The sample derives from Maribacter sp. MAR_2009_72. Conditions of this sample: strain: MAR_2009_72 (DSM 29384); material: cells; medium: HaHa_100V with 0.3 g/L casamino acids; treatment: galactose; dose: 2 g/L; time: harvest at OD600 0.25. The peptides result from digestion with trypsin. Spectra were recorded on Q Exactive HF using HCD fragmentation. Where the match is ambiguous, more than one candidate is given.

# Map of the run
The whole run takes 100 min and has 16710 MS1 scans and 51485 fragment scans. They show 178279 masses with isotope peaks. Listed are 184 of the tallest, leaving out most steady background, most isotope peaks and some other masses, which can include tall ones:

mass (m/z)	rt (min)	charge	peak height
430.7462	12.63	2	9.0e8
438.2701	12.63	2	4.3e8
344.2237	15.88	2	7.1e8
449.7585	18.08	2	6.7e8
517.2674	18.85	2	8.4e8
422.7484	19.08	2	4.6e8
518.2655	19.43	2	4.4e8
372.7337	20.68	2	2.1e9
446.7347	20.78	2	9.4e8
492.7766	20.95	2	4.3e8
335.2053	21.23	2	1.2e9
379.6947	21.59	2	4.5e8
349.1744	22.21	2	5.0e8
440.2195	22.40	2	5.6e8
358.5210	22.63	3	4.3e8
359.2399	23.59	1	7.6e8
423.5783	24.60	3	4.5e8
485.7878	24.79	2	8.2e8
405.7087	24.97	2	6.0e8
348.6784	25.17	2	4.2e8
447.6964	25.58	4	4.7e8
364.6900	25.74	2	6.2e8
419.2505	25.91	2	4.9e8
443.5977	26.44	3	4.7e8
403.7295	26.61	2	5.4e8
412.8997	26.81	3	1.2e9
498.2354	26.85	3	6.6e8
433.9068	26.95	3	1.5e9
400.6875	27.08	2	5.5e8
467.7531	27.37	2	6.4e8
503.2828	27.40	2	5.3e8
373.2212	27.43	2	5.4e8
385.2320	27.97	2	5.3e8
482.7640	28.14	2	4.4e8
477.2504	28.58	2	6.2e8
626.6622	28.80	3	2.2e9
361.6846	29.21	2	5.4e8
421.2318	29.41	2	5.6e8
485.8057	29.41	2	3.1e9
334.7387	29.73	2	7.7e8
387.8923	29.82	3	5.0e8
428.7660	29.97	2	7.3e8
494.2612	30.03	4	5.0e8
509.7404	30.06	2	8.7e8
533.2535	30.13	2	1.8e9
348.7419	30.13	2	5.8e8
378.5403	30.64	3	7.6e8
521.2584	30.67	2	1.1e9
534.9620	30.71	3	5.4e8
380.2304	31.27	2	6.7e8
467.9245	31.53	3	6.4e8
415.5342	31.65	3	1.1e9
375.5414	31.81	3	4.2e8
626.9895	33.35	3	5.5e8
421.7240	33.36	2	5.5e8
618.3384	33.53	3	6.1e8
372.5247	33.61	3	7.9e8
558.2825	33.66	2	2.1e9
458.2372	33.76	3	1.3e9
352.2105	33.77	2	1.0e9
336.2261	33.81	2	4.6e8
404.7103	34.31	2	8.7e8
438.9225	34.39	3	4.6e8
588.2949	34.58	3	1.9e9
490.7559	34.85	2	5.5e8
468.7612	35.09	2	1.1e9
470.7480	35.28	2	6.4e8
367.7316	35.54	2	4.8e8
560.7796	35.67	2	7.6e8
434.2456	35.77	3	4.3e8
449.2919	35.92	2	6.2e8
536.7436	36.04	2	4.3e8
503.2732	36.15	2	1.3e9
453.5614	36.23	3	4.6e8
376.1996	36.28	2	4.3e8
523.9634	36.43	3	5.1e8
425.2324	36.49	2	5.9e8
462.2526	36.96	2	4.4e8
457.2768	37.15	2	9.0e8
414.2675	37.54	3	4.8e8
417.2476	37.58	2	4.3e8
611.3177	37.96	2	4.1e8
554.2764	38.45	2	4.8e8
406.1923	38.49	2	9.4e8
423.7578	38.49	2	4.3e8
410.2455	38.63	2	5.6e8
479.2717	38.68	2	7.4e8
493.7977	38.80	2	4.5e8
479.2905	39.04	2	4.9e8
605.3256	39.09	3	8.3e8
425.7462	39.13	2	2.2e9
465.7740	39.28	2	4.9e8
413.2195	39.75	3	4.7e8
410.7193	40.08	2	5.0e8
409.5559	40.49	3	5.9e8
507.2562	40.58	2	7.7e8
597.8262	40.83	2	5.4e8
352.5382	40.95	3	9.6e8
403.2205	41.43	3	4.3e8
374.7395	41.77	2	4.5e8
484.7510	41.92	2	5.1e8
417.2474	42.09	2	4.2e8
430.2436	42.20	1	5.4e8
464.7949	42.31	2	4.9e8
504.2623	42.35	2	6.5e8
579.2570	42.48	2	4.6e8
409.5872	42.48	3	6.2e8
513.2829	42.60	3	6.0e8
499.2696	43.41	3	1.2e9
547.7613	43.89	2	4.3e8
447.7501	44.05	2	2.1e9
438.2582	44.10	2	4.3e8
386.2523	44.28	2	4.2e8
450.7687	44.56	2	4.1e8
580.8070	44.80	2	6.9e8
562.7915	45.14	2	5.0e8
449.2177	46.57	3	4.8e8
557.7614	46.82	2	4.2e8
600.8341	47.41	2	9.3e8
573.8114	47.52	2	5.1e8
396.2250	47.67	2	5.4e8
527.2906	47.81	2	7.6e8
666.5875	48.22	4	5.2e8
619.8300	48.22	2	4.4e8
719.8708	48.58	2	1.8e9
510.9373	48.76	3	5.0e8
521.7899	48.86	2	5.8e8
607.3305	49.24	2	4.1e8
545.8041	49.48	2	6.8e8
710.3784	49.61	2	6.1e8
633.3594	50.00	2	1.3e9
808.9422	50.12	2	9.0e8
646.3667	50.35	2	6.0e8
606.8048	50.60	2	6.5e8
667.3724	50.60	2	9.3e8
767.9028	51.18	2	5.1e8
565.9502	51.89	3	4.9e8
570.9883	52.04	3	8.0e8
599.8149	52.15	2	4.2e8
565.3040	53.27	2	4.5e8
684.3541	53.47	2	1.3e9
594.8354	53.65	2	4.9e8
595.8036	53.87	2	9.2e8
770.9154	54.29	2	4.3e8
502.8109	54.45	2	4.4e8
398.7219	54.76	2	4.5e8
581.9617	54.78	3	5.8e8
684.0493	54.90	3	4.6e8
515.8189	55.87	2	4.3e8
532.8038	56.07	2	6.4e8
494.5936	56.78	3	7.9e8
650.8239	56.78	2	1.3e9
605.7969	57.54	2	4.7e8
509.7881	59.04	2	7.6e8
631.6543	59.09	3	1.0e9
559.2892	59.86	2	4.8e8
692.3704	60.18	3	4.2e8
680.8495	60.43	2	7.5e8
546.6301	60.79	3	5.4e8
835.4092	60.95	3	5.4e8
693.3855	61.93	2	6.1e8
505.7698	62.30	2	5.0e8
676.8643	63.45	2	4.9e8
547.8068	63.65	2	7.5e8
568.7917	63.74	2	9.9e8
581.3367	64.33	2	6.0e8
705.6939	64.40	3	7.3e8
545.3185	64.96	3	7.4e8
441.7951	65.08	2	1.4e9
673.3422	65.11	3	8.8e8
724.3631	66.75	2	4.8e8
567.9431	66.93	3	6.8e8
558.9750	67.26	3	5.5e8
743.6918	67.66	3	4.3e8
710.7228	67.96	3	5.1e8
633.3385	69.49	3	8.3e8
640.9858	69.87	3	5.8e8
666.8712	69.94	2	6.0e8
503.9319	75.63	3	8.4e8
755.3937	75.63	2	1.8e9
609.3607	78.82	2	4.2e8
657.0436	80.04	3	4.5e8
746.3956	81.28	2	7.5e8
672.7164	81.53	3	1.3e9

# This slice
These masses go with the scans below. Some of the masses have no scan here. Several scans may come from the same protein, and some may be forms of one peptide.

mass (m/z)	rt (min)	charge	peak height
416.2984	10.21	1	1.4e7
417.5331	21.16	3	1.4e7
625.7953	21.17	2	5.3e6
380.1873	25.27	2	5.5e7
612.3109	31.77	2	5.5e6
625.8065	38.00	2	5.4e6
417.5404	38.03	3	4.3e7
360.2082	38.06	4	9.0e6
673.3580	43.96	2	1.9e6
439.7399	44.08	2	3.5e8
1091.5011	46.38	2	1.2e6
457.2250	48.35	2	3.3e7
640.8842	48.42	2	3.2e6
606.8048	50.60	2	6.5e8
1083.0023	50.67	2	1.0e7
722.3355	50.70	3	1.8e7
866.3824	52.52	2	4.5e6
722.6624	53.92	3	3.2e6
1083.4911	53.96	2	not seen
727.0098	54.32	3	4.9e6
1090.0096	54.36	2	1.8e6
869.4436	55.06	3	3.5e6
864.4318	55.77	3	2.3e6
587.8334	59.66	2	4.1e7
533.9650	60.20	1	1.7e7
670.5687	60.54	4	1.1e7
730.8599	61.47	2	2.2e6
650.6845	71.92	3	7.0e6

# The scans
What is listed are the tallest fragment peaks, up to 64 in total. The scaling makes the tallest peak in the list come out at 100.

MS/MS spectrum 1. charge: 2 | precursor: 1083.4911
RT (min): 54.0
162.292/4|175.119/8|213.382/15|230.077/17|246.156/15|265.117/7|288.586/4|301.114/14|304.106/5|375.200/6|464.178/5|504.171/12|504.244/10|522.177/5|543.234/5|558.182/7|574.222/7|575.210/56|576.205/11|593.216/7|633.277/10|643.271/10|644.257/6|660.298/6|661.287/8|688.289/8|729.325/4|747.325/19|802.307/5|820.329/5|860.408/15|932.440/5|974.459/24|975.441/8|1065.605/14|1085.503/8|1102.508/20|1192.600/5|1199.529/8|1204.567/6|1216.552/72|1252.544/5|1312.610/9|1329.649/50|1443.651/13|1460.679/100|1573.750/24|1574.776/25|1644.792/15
Peak annotations: 175.119 (y1); 246.156 (y2); 375.200 (y3); 504.244 (y4); 633.277 (y5); 747.325 (y6); 860.408 (y7); 974.459 (y8); 1102.508 (y9); 1216.552 (y10); 1329.649 (y11); 1460.679 (y12); 1573.750 (y13); 1644.792 (y14); 522.177 (b4); 593.216 (b5); 729.325 (y6-H2O); 1085.503 (y9-NH3); 1199.529 (y10-NH3); 1312.610 (y11-NH3); 1443.651 (y12-NH3); 504.171 (b4-H2O); 575.210 (b5-H2O); 688.289 (b6-H2O); 820.329 (b7-NH3); 265.117 (a2); 230.077 (internal N[Deamidated]N); 301.114 (internal N[Deamidated]NA); 464.178 (internal YN[Deamidated]NA)
Assignment: EYN[Deamidated]NAIMLNQNLNEEEAR (low, 45%); EYNN[Deamidated]AIMLNQNLNEEEAR (low, 45%)
From: Cytochrome c, mono-and diheme variants (SAMN05192540_0922, A0A1H4KGI1, Maribacter dokdonensis)

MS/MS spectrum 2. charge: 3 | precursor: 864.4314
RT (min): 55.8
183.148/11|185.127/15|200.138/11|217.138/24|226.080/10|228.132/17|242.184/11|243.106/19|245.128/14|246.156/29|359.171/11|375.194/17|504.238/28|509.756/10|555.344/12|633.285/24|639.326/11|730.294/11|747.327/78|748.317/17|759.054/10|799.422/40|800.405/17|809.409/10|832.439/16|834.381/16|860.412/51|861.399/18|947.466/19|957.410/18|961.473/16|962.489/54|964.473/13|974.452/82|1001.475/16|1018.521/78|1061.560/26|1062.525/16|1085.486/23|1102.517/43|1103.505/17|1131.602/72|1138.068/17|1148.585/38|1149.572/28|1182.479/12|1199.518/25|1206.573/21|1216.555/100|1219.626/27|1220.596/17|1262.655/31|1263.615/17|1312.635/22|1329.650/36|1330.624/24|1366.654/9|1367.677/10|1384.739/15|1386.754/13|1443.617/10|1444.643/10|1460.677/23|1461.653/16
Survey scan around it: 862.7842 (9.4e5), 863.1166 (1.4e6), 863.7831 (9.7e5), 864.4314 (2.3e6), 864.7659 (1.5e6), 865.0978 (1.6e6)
Peak annotations: 246.156 (y2); 375.194 (y3); 504.238 (y4); 633.285 (y5); 747.327 (y6); 860.412 (y7); 974.452 (y8); 1102.517 (y9); 1216.555 (y10); 1329.650 (y11); 1460.677 (y12); 185.127 (b2); 555.344 (b5); 947.466 (b8); 1018.521 (b9); 509.756 (b9(2+)); 1131.602 (b10); 1262.655 (b11); 809.409 (b14(2+)); 730.294 (y6-NH3); 957.410 (y8-NH3); 1085.486 (y9-NH3); 1199.518 (y10-NH3); 1312.635 (y11-NH3); 1001.475 (b9-NH3); 800.405 (b14-H2O(2+)); 200.138 (internal LN-CO); 228.132 (internal LN); 242.184 (internal LK); 243.106 (internal NQ)
Assignment: ALLKEYN[Deamidated]NAIMLNQNLNEEEAR (low, 60%); ALLKEYNN[Deamidated]AIMLNQNLNEEEAR (very low, 35%)
These differ only in where the modification sits.
From: Cytochrome c, mono-and diheme variants (SAMN05192540_0922, A0A1H4KGI1, Maribacter dokdonensis)

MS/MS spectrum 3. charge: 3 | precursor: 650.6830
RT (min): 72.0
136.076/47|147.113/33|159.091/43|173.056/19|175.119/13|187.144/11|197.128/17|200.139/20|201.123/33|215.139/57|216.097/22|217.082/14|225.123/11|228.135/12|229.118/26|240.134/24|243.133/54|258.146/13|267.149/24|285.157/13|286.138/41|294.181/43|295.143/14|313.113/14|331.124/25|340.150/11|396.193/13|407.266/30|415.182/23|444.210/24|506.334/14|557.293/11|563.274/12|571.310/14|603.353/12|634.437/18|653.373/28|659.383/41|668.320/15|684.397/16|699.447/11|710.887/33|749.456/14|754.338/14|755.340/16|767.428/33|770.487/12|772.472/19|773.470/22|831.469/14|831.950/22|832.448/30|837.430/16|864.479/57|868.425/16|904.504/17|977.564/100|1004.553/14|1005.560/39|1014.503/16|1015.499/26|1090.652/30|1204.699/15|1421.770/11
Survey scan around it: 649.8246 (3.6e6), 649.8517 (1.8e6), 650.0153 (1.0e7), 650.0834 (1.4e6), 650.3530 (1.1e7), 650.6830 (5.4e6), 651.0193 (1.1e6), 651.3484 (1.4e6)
Peak annotations: 147.113 (y1); 294.181 (y2); 407.266 (y3); 506.334 (y4); 749.456 (y6); 864.479 (y7); 977.564 (y8); 1090.652 (y9); 1204.699 (y10); 653.373 (y11(2+)); 710.887 (y12(2+)); 767.428 (y13(2+)); 831.950 (y14(2+)); 173.056 (b2); 286.138 (b3); 415.182 (b4); 258.146 (a3); 313.113 (internal DTN-H2O); 331.124 (internal DTN); 444.210 (internal IDTN); 832.448 (y14(2+) M+1)
Assignment: GDIEIDTNILDDKVLFK via the M+2 peak (very high, 99%)
From: Glutamate--tRNA ligase (gltX, A0ABU7IRN2, Maribacter cobaltidurans)

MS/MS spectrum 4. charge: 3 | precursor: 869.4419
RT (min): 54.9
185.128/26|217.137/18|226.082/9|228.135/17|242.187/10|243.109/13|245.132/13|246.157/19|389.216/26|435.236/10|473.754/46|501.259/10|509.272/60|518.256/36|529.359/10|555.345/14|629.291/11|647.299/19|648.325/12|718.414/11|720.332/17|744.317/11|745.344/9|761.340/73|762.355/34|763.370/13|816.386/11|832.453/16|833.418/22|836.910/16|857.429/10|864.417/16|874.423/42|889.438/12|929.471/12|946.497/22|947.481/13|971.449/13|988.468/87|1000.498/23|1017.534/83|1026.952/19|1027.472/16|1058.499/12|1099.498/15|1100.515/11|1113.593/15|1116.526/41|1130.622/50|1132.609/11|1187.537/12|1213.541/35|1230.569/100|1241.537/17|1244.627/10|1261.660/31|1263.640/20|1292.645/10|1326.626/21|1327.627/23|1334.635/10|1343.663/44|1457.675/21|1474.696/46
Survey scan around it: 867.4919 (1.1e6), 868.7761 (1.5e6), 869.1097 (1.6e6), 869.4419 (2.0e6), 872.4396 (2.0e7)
Peak annotations: 246.157 (y2); 185.128 (b2); 555.345 (b5); 718.414 (b6); 832.453 (b7); 946.497 (b8); 473.754 (b8(2+)); 1017.534 (b9); 509.272 (b9(2+)); 1130.622 (b10); 929.471 (b8-NH3); 1000.498 (b9-NH3); 1113.593 (b10-NH3)
Assignment: ALLKEYNNAIM[Oxidation]LNQNLNEEEAR (high, 85%)
From: Cytochrome c, mono-and diheme variants (SAMN05192540_0922, A0A1H4KGI1, Maribacter dokdonensis)

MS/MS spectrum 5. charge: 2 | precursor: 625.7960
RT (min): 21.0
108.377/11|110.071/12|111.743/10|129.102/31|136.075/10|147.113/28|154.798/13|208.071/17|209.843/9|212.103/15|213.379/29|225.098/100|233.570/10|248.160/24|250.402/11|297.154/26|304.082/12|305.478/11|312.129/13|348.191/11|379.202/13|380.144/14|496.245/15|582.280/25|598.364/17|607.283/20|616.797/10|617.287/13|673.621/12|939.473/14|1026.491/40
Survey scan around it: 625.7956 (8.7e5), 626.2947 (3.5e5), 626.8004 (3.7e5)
Peak annotations: 147.113 (y1); 248.160 (y2); 1026.491 (y9); 582.280 (y10(2+)); 225.098 (b2); 312.129 (b3); 129.102 (y1-H2O); 616.797 (precursor-H2O(2+)); 617.287 (precursor-NH3(2+)); 110.071 (imm. H)
Assignment: SHSTNMTMLTK (very high, 99%)
From: histidine kinase (SAMN05192540_0890, A0A1H4KDU1, Maribacter dokdonensis)

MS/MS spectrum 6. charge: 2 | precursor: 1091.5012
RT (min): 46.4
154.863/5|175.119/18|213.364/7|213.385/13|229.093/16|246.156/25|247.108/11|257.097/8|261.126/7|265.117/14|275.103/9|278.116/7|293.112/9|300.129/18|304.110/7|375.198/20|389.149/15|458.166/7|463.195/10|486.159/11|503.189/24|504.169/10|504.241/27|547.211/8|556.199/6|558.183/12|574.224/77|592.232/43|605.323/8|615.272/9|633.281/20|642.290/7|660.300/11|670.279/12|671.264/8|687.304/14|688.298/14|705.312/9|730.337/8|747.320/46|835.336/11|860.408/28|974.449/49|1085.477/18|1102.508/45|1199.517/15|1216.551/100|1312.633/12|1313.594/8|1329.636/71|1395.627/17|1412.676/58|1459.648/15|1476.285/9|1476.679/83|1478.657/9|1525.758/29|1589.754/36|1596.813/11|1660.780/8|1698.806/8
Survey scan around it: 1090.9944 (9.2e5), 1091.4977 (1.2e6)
Peak annotations: 175.119 (y1); 246.156 (y2); 375.198 (y3); 504.241 (y4); 633.281 (y5); 747.320 (y6); 860.408 (y7); 974.449 (y8); 1102.508 (y9); 1216.551 (y10); 1329.636 (y11); 1476.679 (y12); 1589.754 (y13); 1660.780 (y14); 293.112 (b2); 592.232 (b5); 705.312 (b6); 615.272 (y5-H2O); 1085.477 (y9-NH3); 1199.517 (y10-NH3); 1412.676 (y12-CH4SO); 1459.648 (y12-NH3); 1525.758 (y13-CH4SO); 275.103 (b2-H2O); 389.149 (b3-H2O); 503.189 (b4-H2O); 504.169 (b4-NH3); 574.224 (b5-H2O); 687.304 (b6-H2O); 688.298 (b6-NH3); 835.336 (b7-NH3); 265.117 (a2); 229.093 (internal NN); 261.126 (internal IM[Oxidation]); 300.129 (internal NNA); 463.195 (internal YNNA)
Assignment: EYNNAIM[Oxidation]LNQNLNEEEAR via the M+1 peak (very high, 99%)
From: Cytochrome c, mono-and diheme variants (SAMN05192540_0922, A0A1H4KGI1, Maribacter dokdonensis)

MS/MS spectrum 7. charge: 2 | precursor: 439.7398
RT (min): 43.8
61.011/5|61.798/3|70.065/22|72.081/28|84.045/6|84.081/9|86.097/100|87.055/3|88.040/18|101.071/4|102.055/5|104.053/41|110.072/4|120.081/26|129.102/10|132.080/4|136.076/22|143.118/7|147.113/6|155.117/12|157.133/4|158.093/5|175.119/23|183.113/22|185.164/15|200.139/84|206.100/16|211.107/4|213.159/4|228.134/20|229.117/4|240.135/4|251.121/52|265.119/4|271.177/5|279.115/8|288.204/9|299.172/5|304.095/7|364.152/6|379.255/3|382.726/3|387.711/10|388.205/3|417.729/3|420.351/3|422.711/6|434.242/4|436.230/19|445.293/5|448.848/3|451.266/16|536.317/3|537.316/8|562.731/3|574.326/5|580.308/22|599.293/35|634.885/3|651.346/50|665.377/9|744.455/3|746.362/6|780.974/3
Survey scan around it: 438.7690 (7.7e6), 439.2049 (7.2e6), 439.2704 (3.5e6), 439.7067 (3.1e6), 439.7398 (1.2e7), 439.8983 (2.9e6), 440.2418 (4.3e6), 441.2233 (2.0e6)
Peak annotations: 175.119 (y1); 288.204 (y2); 451.266 (y3); 580.308 (y4); 651.346 (y5); 228.134 (b2); 299.172 (b3); 158.093 (y1-NH3); 434.242 (y3-NH3); 211.107 (b2-NH3); 87.055 (a1); 200.139 (a2); 271.177 (a3); 364.152 (internal AEY); 84.045 (imm. E-H2O); 86.097 (imm. L/I); 102.055 (imm. E); 136.076 (imm. Y)
Assignment: NLAEYLR (moderate, 70%); NIAEYLR (very low, 25%)
Leucine and isoleucine cannot be told apart here.
From: Cytochrome c, mono-and diheme variants (SAMN05192540_0922, A0A1H4KGI1, Maribacter dokdonensis)

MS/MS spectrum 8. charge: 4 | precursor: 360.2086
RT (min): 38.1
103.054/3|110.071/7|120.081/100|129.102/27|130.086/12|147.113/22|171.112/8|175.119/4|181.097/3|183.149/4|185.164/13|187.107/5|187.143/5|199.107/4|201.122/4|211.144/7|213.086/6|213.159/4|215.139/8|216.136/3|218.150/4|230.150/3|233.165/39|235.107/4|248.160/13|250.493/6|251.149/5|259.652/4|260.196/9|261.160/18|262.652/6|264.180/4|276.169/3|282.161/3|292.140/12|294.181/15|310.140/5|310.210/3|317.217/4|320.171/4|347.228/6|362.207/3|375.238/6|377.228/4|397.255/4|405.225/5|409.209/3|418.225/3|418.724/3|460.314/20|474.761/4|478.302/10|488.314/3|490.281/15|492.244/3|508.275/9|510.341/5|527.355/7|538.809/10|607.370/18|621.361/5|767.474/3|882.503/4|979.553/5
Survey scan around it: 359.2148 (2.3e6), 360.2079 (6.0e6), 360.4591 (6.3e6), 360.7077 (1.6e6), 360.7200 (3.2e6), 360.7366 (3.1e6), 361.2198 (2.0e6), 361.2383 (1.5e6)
Peak annotations: 147.113 (y1); 260.196 (y2); 397.255 (y3); 510.341 (y4); 767.474 (y6); 882.503 (y7); 979.553 (y8); 490.281 (y8(2+)); 538.809 (y9(2+)); 261.160 (b2); 362.207 (b3); 129.102 (y1-H2O); 130.086 (y1-NH3); 375.238 (y6-H2O(2+)); 233.165 (a2); 171.112 (internal TP-CO); 181.097 (internal TP-H2O); 187.143 (internal LT-CO); 199.107 (internal TP); 213.086 (internal PD); 215.139 (internal LT); 251.149 (internal LH); 310.140 (internal PPD); 110.071 (imm. H); 120.081 (imm. F)
Assignment: FLTPPDEKLHLK (very high, 99%)
From: Glutamate--tRNA ligase (gltX, A0ABU7IRN2, Maribacter cobaltidurans)

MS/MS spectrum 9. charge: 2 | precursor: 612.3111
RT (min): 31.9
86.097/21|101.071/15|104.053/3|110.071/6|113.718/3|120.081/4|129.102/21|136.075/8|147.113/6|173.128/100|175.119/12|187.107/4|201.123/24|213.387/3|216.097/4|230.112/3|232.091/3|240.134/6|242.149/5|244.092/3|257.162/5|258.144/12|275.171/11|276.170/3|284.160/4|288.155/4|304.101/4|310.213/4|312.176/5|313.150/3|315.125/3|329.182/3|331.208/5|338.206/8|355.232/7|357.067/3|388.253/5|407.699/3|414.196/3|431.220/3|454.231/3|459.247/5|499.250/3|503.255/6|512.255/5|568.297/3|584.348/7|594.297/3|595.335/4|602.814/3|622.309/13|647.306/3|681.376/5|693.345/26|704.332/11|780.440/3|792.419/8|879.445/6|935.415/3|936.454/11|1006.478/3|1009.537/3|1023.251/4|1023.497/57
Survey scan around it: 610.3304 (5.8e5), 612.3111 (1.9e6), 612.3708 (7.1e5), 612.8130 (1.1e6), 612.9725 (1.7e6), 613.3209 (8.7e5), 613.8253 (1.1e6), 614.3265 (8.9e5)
Peak annotations: 175.119 (y1); 312.176 (y2); 459.247 (y3); 622.309 (y4); 693.345 (y5); 792.419 (y6); 879.445 (y7); 936.454 (y8); 1023.497 (y9); 512.255 (y9(2+)); 201.123 (b2); 288.155 (b3); 431.220 (y7-H2O(2+)); 1006.478 (y9-NH3); 503.255 (y9-H2O(2+)); 414.196 (b5-H2O); 173.128 (a2); 187.107 (internal VS); 232.091 (internal SGS); 240.134 (internal SVA-H2O); 258.144 (internal SVA); 110.071 (imm. H); 120.081 (imm. F); 136.075 (imm. Y)
Assignment: TVSGSVAYFHR (very high, 99%)

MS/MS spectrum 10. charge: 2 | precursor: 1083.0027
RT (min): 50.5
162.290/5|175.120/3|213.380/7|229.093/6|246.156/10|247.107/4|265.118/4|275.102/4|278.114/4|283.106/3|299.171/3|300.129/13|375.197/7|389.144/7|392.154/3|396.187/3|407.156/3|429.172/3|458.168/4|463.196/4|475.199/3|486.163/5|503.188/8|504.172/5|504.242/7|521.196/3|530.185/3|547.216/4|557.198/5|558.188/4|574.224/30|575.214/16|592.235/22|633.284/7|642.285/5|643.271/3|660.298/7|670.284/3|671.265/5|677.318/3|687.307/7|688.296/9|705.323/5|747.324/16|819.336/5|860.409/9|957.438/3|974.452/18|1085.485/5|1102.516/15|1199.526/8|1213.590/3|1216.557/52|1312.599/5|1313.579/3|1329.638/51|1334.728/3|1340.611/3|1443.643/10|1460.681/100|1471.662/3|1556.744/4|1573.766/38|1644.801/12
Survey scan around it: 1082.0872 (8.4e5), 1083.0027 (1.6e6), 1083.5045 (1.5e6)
Peak annotations: 175.120 (y1); 246.156 (y2); 375.197 (y3); 504.242 (y4); 633.284 (y5); 747.324 (y6); 860.409 (y7); 974.452 (y8); 1102.516 (y9); 1216.557 (y10); 1329.638 (y11); 1460.681 (y12); 1573.766 (y13); 1644.801 (y14); 407.156 (b3); 521.196 (b4); 592.235 (b5); 705.323 (b6); 957.438 (y8-NH3); 1085.485 (y9-NH3); 1199.526 (y10-NH3); 1312.599 (y11-NH3); 1443.643 (y12-NH3); 1556.744 (y13-NH3); 275.102 (b2-H2O); 389.144 (b3-H2O); 503.188 (b4-H2O); 504.172 (b4-NH3); 574.224 (b5-H2O); 575.214 (b5-NH3); 687.307 (b6-H2O); 688.296 (b6-NH3); 819.336 (b7-NH3); 265.118 (a2); 229.093 (internal NN); 278.114 (internal YN); 299.171 (internal NAI); 300.129 (internal NNA); 392.154 (internal YNN); 463.196 (internal YNNA)
Assignment: EYNNAIMLNQNLNEEEAR (very high, 99%)
From: Cytochrome c, mono-and diheme variants (SAMN05192540_0922, A0A1H4KGI1, Maribacter dokdonensis)

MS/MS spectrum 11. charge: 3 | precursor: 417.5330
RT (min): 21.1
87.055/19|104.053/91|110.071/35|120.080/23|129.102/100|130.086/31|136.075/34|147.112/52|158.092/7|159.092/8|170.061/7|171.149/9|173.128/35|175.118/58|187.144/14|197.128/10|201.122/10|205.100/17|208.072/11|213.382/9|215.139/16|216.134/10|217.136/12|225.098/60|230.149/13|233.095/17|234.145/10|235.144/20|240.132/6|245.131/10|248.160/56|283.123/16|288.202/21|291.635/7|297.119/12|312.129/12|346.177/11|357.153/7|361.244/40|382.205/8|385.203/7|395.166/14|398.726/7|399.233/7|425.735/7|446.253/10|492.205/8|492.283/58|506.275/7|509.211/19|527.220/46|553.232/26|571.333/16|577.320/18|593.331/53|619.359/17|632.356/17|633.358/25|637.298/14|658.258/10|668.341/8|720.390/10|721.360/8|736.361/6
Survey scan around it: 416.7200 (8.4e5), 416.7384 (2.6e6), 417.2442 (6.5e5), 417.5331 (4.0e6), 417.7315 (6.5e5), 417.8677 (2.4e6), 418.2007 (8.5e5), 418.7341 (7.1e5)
The same neutral mass as scan 5, in a different charge state and at about the same time. The peaks in common include that scan's b2, b3, y1 and y2.
Peak annotations: 147.112 (y1); 248.160 (y2); 361.244 (y3); 492.283 (y4); 593.331 (y5); 225.098 (b2); 312.129 (b3); 527.220 (b5); 658.258 (b6); 129.102 (y1-H2O); 130.086 (y1-NH3); 230.149 (y2-H2O); 395.166 (b4-H2O); 509.211 (b5-H2O); 187.144 (internal LT-CO); 197.128 (internal LT-H2O); 205.100 (internal MT-CO); 215.139 (internal LT); 217.136 (internal ML-CO); 233.095 (internal MT); 245.131 (internal ML); 346.177 (internal TML); 87.055 (imm. N); 104.053 (imm. M); 110.071 (imm. H)
Assignment: SHSTNMTMLTK (very high, 99%)
From: histidine kinase (SAMN05192540_0890, A0A1H4KDU1, Maribacter dokdonensis)

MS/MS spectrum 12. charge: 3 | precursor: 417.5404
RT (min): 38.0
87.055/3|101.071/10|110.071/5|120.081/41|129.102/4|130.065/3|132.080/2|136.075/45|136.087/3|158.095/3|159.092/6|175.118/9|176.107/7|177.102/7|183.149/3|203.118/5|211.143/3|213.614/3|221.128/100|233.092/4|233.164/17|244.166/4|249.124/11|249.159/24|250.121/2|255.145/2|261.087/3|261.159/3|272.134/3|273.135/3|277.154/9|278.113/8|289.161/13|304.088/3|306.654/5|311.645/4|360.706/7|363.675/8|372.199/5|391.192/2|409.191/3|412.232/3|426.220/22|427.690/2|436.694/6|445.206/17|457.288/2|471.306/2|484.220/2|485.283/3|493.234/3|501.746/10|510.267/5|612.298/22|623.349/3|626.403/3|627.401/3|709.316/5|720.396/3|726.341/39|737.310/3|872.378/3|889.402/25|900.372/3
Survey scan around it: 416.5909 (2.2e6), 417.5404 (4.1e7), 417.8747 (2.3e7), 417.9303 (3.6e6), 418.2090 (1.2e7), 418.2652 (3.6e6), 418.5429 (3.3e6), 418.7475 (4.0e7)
Peak annotations: 175.118 (y1); 289.161 (y2); 426.220 (y3); 213.614 (y3(2+)); 612.298 (y4); 306.654 (y4(2+)); 726.341 (y5); 363.675 (y5(2+)); 889.402 (y6); 445.206 (y6(2+)); 501.746 (y7(2+)); 249.124 (b2); 272.134 (y2-NH3); 409.191 (y3-NH3); 709.316 (y5-NH3); 872.378 (y6-NH3); 436.694 (y6-NH3(2+)); 493.234 (y7-NH3(2+)); 221.128 (a2); 233.164 (internal FI-CO); 249.159 (internal IY-CO); 261.159 (internal FI); 277.154 (internal IY); 278.113 (internal YN); 87.055 (imm. N); 110.071 (imm. H); 120.081 (imm. F); 136.075 (imm. Y); 159.092 (imm. W)
Assignment: TFIYNWHNR (very high, 99%)
From: Glutamate--tRNA ligase (gltX, A0ABU7IRN2, Maribacter cobaltidurans)

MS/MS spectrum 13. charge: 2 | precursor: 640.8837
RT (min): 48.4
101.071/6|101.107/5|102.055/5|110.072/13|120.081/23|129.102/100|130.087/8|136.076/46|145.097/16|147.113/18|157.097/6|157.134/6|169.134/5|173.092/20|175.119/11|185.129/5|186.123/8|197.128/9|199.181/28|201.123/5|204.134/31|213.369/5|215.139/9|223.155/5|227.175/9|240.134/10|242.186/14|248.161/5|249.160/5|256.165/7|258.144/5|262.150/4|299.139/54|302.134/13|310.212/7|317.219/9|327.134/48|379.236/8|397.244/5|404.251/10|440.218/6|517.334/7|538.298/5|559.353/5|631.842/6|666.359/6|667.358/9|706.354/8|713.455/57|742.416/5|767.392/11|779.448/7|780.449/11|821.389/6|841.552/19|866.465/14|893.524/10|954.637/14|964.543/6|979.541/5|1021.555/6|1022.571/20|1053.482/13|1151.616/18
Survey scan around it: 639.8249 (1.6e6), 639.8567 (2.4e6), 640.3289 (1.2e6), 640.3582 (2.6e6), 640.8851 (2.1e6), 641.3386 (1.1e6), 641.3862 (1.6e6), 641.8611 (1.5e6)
Peak annotations: 147.113 (y1); 204.134 (y2); 317.219 (y3); 404.251 (y4); 517.334 (y5); 713.455 (y7); 841.552 (y8); 954.637 (y9); 559.353 (y10(2+)); 327.134 (b2); 440.218 (b3); 964.543 (b8); 129.102 (y1-H2O); 130.087 (y1-NH3); 186.123 (y2-H2O); 299.139 (a2); 240.134 (internal SIG-H2O); 258.144 (internal SIG); 310.212 (internal PVI); 397.244 (internal PVIS); 101.107 (imm. K); 136.076 (imm. Y)
Assignment: YYIKPVISIGK (very high, 99%)

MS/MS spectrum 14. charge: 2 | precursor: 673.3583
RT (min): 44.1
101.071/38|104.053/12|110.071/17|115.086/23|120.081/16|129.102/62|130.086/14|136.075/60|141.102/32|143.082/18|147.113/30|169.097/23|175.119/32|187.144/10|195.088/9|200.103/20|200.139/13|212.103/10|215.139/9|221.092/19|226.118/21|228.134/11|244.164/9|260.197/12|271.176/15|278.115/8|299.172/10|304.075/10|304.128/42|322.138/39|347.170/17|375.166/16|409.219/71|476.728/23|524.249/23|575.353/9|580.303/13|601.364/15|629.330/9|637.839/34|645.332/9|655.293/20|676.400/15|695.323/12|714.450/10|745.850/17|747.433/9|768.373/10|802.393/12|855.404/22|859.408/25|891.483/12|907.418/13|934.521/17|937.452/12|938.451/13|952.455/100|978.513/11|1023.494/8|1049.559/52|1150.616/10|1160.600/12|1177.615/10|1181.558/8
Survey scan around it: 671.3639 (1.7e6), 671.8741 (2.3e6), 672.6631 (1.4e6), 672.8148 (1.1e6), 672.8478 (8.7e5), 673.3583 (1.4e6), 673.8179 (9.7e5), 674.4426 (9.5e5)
Peak annotations: 147.113 (y1); 260.197 (y2); 601.364 (y5); 714.450 (y6); 934.521 (y8); 1049.559 (y9); 1177.615 (y10); 637.839 (y11(2+)); 169.097 (b2); 129.102 (y1-H2O); 130.086 (y1-NH3); 1160.600 (y10-NH3); 629.330 (y11-NH3(2+)); 141.102 (a2); 101.071 (imm. Q); 136.075 (imm. Y)
Assignment: APQN[Deamidated]GYINQVIK (very high, 99%)

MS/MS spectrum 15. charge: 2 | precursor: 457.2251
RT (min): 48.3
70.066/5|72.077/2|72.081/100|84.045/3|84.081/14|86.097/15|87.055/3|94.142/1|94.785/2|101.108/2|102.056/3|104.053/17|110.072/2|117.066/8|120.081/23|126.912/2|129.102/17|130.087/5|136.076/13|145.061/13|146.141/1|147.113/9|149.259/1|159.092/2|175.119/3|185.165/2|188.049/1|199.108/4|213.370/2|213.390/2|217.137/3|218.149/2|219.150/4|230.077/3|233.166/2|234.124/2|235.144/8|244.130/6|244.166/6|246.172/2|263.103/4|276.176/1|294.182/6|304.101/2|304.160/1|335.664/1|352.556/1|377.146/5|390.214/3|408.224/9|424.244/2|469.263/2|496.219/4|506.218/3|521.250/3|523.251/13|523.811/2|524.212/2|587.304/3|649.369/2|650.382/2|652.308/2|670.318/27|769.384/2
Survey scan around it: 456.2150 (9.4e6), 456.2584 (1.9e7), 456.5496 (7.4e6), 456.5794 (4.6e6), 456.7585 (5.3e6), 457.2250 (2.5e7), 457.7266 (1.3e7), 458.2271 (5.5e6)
Peak annotations: 147.113 (y1); 294.182 (y2); 408.224 (y3); 523.251 (y4); 670.318 (y5); 335.664 (y5(2+)); 769.384 (y6); 145.061 (b2); 244.130 (b3); 506.218 (b5); 129.102 (y1-H2O); 130.087 (y1-NH3); 390.214 (y3-H2O); 652.308 (y5-H2O); 117.066 (a2); 230.077 (internal DN); 263.103 (internal FD); 377.146 (internal FDN); 524.212 (internal FDNF); 72.081 (imm. V); 84.081 (imm. K-NH3); 87.055 (imm. N); 101.108 (imm. K); 120.081 (imm. F)
Assignment: SGVFDNFK (very high, 99%)

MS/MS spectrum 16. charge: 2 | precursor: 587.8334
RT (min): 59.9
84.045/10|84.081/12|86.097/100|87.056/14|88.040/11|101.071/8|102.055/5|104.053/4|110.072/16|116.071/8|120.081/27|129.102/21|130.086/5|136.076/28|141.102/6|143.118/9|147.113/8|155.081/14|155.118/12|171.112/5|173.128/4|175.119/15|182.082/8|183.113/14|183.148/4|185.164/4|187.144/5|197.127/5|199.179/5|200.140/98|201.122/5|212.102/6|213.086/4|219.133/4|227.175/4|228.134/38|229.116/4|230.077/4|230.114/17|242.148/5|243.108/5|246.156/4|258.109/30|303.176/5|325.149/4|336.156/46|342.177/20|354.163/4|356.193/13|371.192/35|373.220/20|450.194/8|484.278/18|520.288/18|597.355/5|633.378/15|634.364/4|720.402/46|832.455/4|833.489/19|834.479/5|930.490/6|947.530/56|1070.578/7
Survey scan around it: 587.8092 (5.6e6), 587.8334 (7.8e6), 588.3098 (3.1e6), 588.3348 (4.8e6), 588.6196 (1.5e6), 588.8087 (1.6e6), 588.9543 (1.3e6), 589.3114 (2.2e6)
Peak annotations: 175.119 (y1); 373.220 (y3); 520.288 (y4); 633.378 (y5); 720.402 (y6); 833.489 (y7); 947.530 (y8); 228.134 (b2); 342.177 (b3); 356.193 (y3-NH3); 325.149 (b3-NH3); 87.056 (a1); 200.140 (a2); 173.128 (internal LS-CO); 183.113 (internal LS-H2O); 201.122 (internal LS); 86.097 (imm. L/I); 120.081 (imm. F)
Assignment: NINLSLFPTR (very high, 99%)

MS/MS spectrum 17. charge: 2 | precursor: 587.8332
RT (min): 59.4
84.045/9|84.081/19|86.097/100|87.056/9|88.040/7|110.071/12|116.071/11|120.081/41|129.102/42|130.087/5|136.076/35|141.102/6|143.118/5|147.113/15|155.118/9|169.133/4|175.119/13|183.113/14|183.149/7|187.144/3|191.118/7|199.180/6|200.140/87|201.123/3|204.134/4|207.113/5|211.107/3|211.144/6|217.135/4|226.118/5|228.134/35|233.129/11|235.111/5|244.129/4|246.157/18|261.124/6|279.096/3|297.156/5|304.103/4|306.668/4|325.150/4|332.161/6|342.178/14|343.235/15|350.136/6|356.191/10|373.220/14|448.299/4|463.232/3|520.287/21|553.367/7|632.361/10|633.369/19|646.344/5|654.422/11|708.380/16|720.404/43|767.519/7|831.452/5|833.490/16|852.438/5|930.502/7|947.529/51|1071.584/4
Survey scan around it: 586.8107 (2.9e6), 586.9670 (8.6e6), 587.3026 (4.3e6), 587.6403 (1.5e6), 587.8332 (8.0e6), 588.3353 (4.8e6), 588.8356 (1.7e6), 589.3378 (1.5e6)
The same precursor as scan 16. Shared peaks include scan 16's b3, y1, y3, y4, y5, y6, y7 and y8.
Peak annotations: 175.119 (y1); 373.220 (y3); 520.287 (y4); 633.369 (y5); 720.404 (y6); 833.490 (y7); 947.529 (y8); 228.134 (b2); 342.178 (b3); 356.191 (y3-NH3); 930.502 (y8-NH3); 211.107 (b2-NH3); 325.150 (b3-NH3); 87.056 (a1); 200.140 (a2); 183.113 (internal LS-H2O); 201.123 (internal LS); 86.097 (imm. L/I); 120.081 (imm. F)
Assignment: NINLSLFPTR (very high, 99%)

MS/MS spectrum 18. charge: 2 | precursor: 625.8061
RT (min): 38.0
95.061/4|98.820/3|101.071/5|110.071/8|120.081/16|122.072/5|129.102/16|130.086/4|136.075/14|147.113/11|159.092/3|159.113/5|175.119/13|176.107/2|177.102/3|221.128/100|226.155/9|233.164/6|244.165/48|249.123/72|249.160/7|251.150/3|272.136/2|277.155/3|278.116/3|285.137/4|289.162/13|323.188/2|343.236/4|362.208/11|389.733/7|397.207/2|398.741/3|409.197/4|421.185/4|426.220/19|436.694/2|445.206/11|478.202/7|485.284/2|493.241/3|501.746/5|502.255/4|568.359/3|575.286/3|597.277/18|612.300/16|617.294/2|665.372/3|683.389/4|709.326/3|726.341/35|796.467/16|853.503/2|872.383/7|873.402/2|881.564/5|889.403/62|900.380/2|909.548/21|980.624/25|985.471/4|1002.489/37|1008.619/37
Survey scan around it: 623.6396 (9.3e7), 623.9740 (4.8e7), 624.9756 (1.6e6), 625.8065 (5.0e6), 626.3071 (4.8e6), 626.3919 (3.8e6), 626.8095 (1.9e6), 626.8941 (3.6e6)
The same neutral mass as scan 12, in a different charge state and at about the same time. Shared peaks include scan 12's y1, y2, y3, y4, y5, y6, y6(2+) and y7(2+).
Peak annotations: 175.119 (y1); 289.162 (y2); 426.220 (y3); 612.300 (y4); 726.341 (y5); 889.403 (y6); 445.206 (y6(2+)); 1002.489 (y7); 501.746 (y7(2+)); 575.286 (y8(2+)); 249.123 (b2); 362.208 (b3); 272.136 (y2-NH3); 409.197 (y3-NH3); 872.383 (y6-NH3); 436.694 (y6-NH3(2+)); 985.471 (y7-NH3); 221.128 (a2); 617.294 (precursor-NH3(2+)); 249.160 (internal IY-CO); 277.155 (internal IY); 110.071 (imm. H); 120.081 (imm. F); 136.075 (imm. Y); 159.092 (imm. W)
Assignment: TFIYNWHNR (very high, 99%)
From: Glutamate--tRNA ligase (gltX, A0ABU7IRN2, Maribacter cobaltidurans)

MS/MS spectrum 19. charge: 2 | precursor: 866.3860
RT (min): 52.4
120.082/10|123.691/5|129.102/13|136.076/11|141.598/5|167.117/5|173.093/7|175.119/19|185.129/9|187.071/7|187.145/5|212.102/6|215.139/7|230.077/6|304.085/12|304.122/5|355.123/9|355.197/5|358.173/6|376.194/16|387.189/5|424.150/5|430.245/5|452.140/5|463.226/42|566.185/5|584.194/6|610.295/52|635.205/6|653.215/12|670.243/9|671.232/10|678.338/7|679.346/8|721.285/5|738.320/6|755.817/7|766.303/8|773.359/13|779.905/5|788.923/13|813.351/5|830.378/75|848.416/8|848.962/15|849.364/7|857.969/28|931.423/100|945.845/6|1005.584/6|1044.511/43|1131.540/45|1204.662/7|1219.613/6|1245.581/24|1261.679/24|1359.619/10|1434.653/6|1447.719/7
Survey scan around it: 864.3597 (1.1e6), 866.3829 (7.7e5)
Peak annotations: 175.119 (y1); 376.194 (y3); 463.226 (y4); 610.295 (y5); 773.359 (y6); 830.378 (y7); 931.423 (y8); 1044.511 (y9); 1131.540 (y10); 1245.581 (y11); 1359.619 (y12); 187.071 (b2); 813.351 (y7-NH3); 355.123 (b4-H2O); 584.194 (b6-NH3); 670.243 (b7-H2O); 671.232 (b7-NH3); 187.145 (internal LT-CO); 215.139 (internal LT); 230.077 (internal DN); 120.082 (imm. F); 136.076 (imm. Y)
Assignment: EGADNNSLTGYFSSNR (very high, 99%)

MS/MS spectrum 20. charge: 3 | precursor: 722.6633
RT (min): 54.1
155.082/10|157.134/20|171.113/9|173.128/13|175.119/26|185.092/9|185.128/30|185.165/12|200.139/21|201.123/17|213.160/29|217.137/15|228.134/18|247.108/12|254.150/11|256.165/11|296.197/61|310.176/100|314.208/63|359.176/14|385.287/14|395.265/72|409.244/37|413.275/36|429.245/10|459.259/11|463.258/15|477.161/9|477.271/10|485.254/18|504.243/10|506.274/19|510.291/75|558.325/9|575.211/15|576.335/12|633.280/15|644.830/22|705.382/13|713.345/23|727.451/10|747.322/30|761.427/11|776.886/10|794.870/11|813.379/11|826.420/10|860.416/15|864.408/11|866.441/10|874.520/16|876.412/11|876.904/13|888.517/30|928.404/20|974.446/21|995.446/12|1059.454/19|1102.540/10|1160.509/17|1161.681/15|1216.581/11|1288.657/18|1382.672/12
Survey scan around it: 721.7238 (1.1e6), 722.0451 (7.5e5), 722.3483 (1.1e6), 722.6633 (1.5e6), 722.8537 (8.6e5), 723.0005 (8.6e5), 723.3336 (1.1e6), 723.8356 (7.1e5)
Peak annotations: 175.119 (y1); 504.243 (y4); 633.280 (y5); 747.322 (y6); 860.416 (y7); 974.446 (y8); 575.211 (b5-H2O)
Assignment: EYNN[Deamidated]AIMLNQNLNEEEAR (low, 40%); EYN[Deamidated]NAIMLNQNLNEEEAR (very low, 30%); EYNNAIMLN[Deamidated]QNLNEEEAR (very low, 5%)
From: Cytochrome c, mono-and diheme variants (SAMN05192540_0922, A0A1H4KGI1, Maribacter dokdonensis), if the peptide is right

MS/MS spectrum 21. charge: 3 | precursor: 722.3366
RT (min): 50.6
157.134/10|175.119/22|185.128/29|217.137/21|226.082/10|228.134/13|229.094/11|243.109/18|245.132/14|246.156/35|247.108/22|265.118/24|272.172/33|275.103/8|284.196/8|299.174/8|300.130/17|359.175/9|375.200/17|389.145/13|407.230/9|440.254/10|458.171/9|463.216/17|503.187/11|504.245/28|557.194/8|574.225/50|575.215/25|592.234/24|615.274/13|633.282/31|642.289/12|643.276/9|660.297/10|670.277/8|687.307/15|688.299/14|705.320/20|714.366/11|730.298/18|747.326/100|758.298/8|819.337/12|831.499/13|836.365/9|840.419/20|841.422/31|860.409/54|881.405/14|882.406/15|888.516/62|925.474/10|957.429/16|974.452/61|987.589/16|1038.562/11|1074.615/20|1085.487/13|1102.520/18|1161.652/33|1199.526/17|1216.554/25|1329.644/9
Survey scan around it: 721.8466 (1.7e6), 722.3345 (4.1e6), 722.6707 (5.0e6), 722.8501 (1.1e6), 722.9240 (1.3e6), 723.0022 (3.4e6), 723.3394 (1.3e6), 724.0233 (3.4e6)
The same neutral mass as scan 10, at another charge and at about the same time. Shared peaks include that scan's y4, y5, y6, y7, y8, y9, y10 and y11.
Peak annotations: 175.119 (y1); 246.156 (y2); 375.200 (y3); 504.245 (y4); 633.282 (y5); 747.326 (y6); 860.409 (y7); 974.452 (y8); 1102.520 (y9); 1216.554 (y10); 1329.644 (y11); 592.234 (b5); 705.320 (b6); 836.365 (b7); 615.274 (y5-H2O); 730.298 (y6-NH3); 957.429 (y8-NH3); 1085.487 (y9-NH3); 1199.526 (y10-NH3); 275.103 (b2-H2O); 389.145 (b3-H2O); 503.187 (b4-H2O); 574.225 (b5-H2O); 575.215 (b5-NH3); 687.307 (b6-H2O); 688.299 (b6-NH3); 819.337 (b7-NH3); 265.118 (a2); 157.134 (internal AI-CO); 185.128 (internal AI); 217.137 (internal IM-CO); 228.134 (internal LN); 229.094 (internal NN); 243.109 (internal NQ); 245.132 (internal IM); 299.174 (internal NAI); 300.130 (internal NNA); 359.175 (internal MLN)
Assignment: EYNNAIMLNQNLNEEEAR (very high, 99%)
From: Cytochrome c, mono-and diheme variants (SAMN05192540_0922, A0A1H4KGI1, Maribacter dokdonensis)

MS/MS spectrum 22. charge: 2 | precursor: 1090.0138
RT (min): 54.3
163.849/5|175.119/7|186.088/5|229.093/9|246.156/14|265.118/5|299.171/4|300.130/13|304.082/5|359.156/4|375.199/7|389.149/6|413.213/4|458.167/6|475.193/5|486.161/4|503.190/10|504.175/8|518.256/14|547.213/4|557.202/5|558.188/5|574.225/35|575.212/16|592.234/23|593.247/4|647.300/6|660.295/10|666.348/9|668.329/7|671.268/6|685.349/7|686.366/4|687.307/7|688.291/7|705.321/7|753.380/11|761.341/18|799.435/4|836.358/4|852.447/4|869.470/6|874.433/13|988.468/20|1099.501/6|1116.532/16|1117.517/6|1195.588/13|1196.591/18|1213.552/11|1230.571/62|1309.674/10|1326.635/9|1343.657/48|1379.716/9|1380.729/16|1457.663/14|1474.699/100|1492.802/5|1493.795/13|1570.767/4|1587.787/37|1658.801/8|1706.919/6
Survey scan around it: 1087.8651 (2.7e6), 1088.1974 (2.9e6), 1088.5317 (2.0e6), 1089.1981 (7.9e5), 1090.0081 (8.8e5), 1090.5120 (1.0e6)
Against scan 10, the neutral mass is about 14.02 Da heavier. The peaks in common include that scan's b5, b6, y1, y2 and y3. Shifted by that mass: scan 10's y4 to 518.256, y5 to 647.300, y6 to 761.341, y7 to 874.433, y8 to 988.468.
Peak annotations: 175.119 (y1); 246.156 (y2); 375.199 (y3); 518.256 (y4); 647.300 (y5); 761.341 (y6); 874.433 (y7); 988.468 (y8); 1116.532 (y9); 1230.571 (y10); 1343.657 (y11); 1474.699 (y12); 1587.787 (y13); 1658.801 (y14); 592.234 (b5); 705.321 (b6); 836.358 (b7); 1099.501 (y9-NH3); 1213.552 (y10-NH3); 1326.635 (y11-NH3); 1457.663 (y12-NH3); 1570.767 (y13-NH3); 389.149 (b3-H2O); 503.190 (b4-H2O); 504.175 (b4-NH3); 574.225 (b5-H2O); 575.212 (b5-NH3); 687.307 (b6-H2O); 688.291 (b6-NH3); 265.118 (a2); 186.088 (internal NA); 229.093 (internal NN); 299.171 (internal NAI); 300.130 (internal NNA); 413.213 (internal NNAI)
Assignment: EYNNAIMLNQNLNEE[Methyl]EAR (high, 85%)
From: Cytochrome c, mono-and diheme variants (SAMN05192540_0922, A0A1H4KGI1, Maribacter dokdonensis)

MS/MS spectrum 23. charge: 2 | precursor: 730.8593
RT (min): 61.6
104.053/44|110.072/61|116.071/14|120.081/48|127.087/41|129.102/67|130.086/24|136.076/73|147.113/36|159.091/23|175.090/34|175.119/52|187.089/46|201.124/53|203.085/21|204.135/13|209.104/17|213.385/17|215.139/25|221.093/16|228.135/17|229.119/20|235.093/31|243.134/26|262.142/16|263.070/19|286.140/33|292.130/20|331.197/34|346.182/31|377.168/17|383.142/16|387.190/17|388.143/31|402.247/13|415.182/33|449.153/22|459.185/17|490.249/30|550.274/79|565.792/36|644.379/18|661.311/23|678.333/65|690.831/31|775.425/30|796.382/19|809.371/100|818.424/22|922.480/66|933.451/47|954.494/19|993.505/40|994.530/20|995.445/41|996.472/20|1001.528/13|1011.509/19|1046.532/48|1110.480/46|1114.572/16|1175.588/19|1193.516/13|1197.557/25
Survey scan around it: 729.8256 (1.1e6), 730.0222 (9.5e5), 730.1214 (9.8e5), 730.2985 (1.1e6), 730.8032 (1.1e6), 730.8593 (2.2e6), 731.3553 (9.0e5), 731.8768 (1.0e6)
Peak annotations: 147.113 (y1); 262.142 (y2); 377.168 (y3); 490.249 (y4); 818.424 (y7); 933.451 (y8); 1046.532 (y9); 1175.588 (y10); 286.140 (b3); 415.182 (b4); 129.102 (y1-H2O); 130.086 (y1-NH3); 387.190 (a4)
Assignment: GDIEIDTNILDDK (very high, 99%)
From: Glutamate--tRNA ligase (gltX, A0ABU7IRN2, Maribacter cobaltidurans)
Likely interfering peptide: AMM[Oxidation]DWMQGFGNR (2+), giving 175.119 (y1); 203.085 (b2); 346.182 (y3); 550.274 (y5); 678.333 (y6); 809.371 (y7); 995.445 (y8); 1110.480 (y9)

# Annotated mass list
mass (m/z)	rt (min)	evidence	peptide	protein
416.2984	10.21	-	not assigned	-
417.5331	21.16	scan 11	SHSTNMTMLTK	histidine kinase (A0A1H4KDU1)
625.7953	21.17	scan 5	SHSTNMTMLTK	histidine kinase (A0A1H4KDU1)
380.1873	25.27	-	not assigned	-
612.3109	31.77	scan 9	TVSGSVAYFHR	-
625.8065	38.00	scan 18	TFIYNWHNR	gltX
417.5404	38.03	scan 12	TFIYNWHNR	gltX
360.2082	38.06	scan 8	FLTPPDEKLHLK	gltX
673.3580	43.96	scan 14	APQN[Deamidated]GYINQVIK	-
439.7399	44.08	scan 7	NLAEYLR (I or L uncertain)	Cytochrome c, mono-and diheme variants (A0A1H4KGI1)
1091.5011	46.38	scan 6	EYNNAIM[Oxidation]LNQNLNEEEAR via the M+1 peak	Cytochrome c, mono-and diheme variants (A0A1H4KGI1)
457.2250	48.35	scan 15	SGVFDNFK	-
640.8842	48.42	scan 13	YYIKPVISIGK	-
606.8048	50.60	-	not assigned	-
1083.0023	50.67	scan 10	EYNNAIMLNQNLNEEEAR	Cytochrome c, mono-and diheme variants (A0A1H4KGI1)
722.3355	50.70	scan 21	EYNNAIMLNQNLNEEEAR	Cytochrome c, mono-and diheme variants (A0A1H4KGI1)
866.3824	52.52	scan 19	EGADNNSLTGYFSSNR	-
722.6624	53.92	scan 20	EYNN[Deamidated]AIMLNQNLNEEEAR (only a guess)	Cytochrome c, mono-and diheme variants (A0A1H4KGI1), if the peptide is right
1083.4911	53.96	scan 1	EYN[Deamidated]NAIMLNQNLNEEEAR (uncertain)	Cytochrome c, mono-and diheme variants (A0A1H4KGI1)
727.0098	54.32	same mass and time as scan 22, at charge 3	EYNNAIMLNQNLNEE[Methyl]EAR	Cytochrome c, mono-and diheme variants (A0A1H4KGI1)
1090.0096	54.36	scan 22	EYNNAIMLNQNLNEE[Methyl]EAR	Cytochrome c, mono-and diheme variants (A0A1H4KGI1)
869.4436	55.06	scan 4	ALLKEYNNAIM[Oxidation]LNQNLNEEEAR	Cytochrome c, mono-and diheme variants (A0A1H4KGI1)
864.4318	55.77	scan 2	ALLKEYN[Deamidated]NAIMLNQNLNEEEAR (site uncertain)	Cytochrome c, mono-and diheme variants (A0A1H4KGI1)
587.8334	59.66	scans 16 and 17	NINLSLFPTR	-
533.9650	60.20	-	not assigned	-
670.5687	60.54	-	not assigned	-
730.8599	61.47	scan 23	GDIEIDTNILDDK	gltX
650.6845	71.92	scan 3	GDIEIDTNILDDKVLFK via the M+2 peak	gltX

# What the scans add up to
- Scans 1, 2, 4, 6, 7, 10, 21 and 22: 3 peptides of Cytochrome c, mono-and diheme variants (SAMN05192540_0922, A0A1H4KGI1, Maribacter dokdonensis). These scans cover residues 129-157 of its 159 residues. Scan 20 may belong here too.
- Scans 3, 8, 12, 18 and 23: 4 peptides of Glutamate--tRNA ligase (gltX, A0ABU7IRN2, Maribacter cobaltidurans). These scans cover residues 135-143, 171-182 and 187-203 of its 507 residues.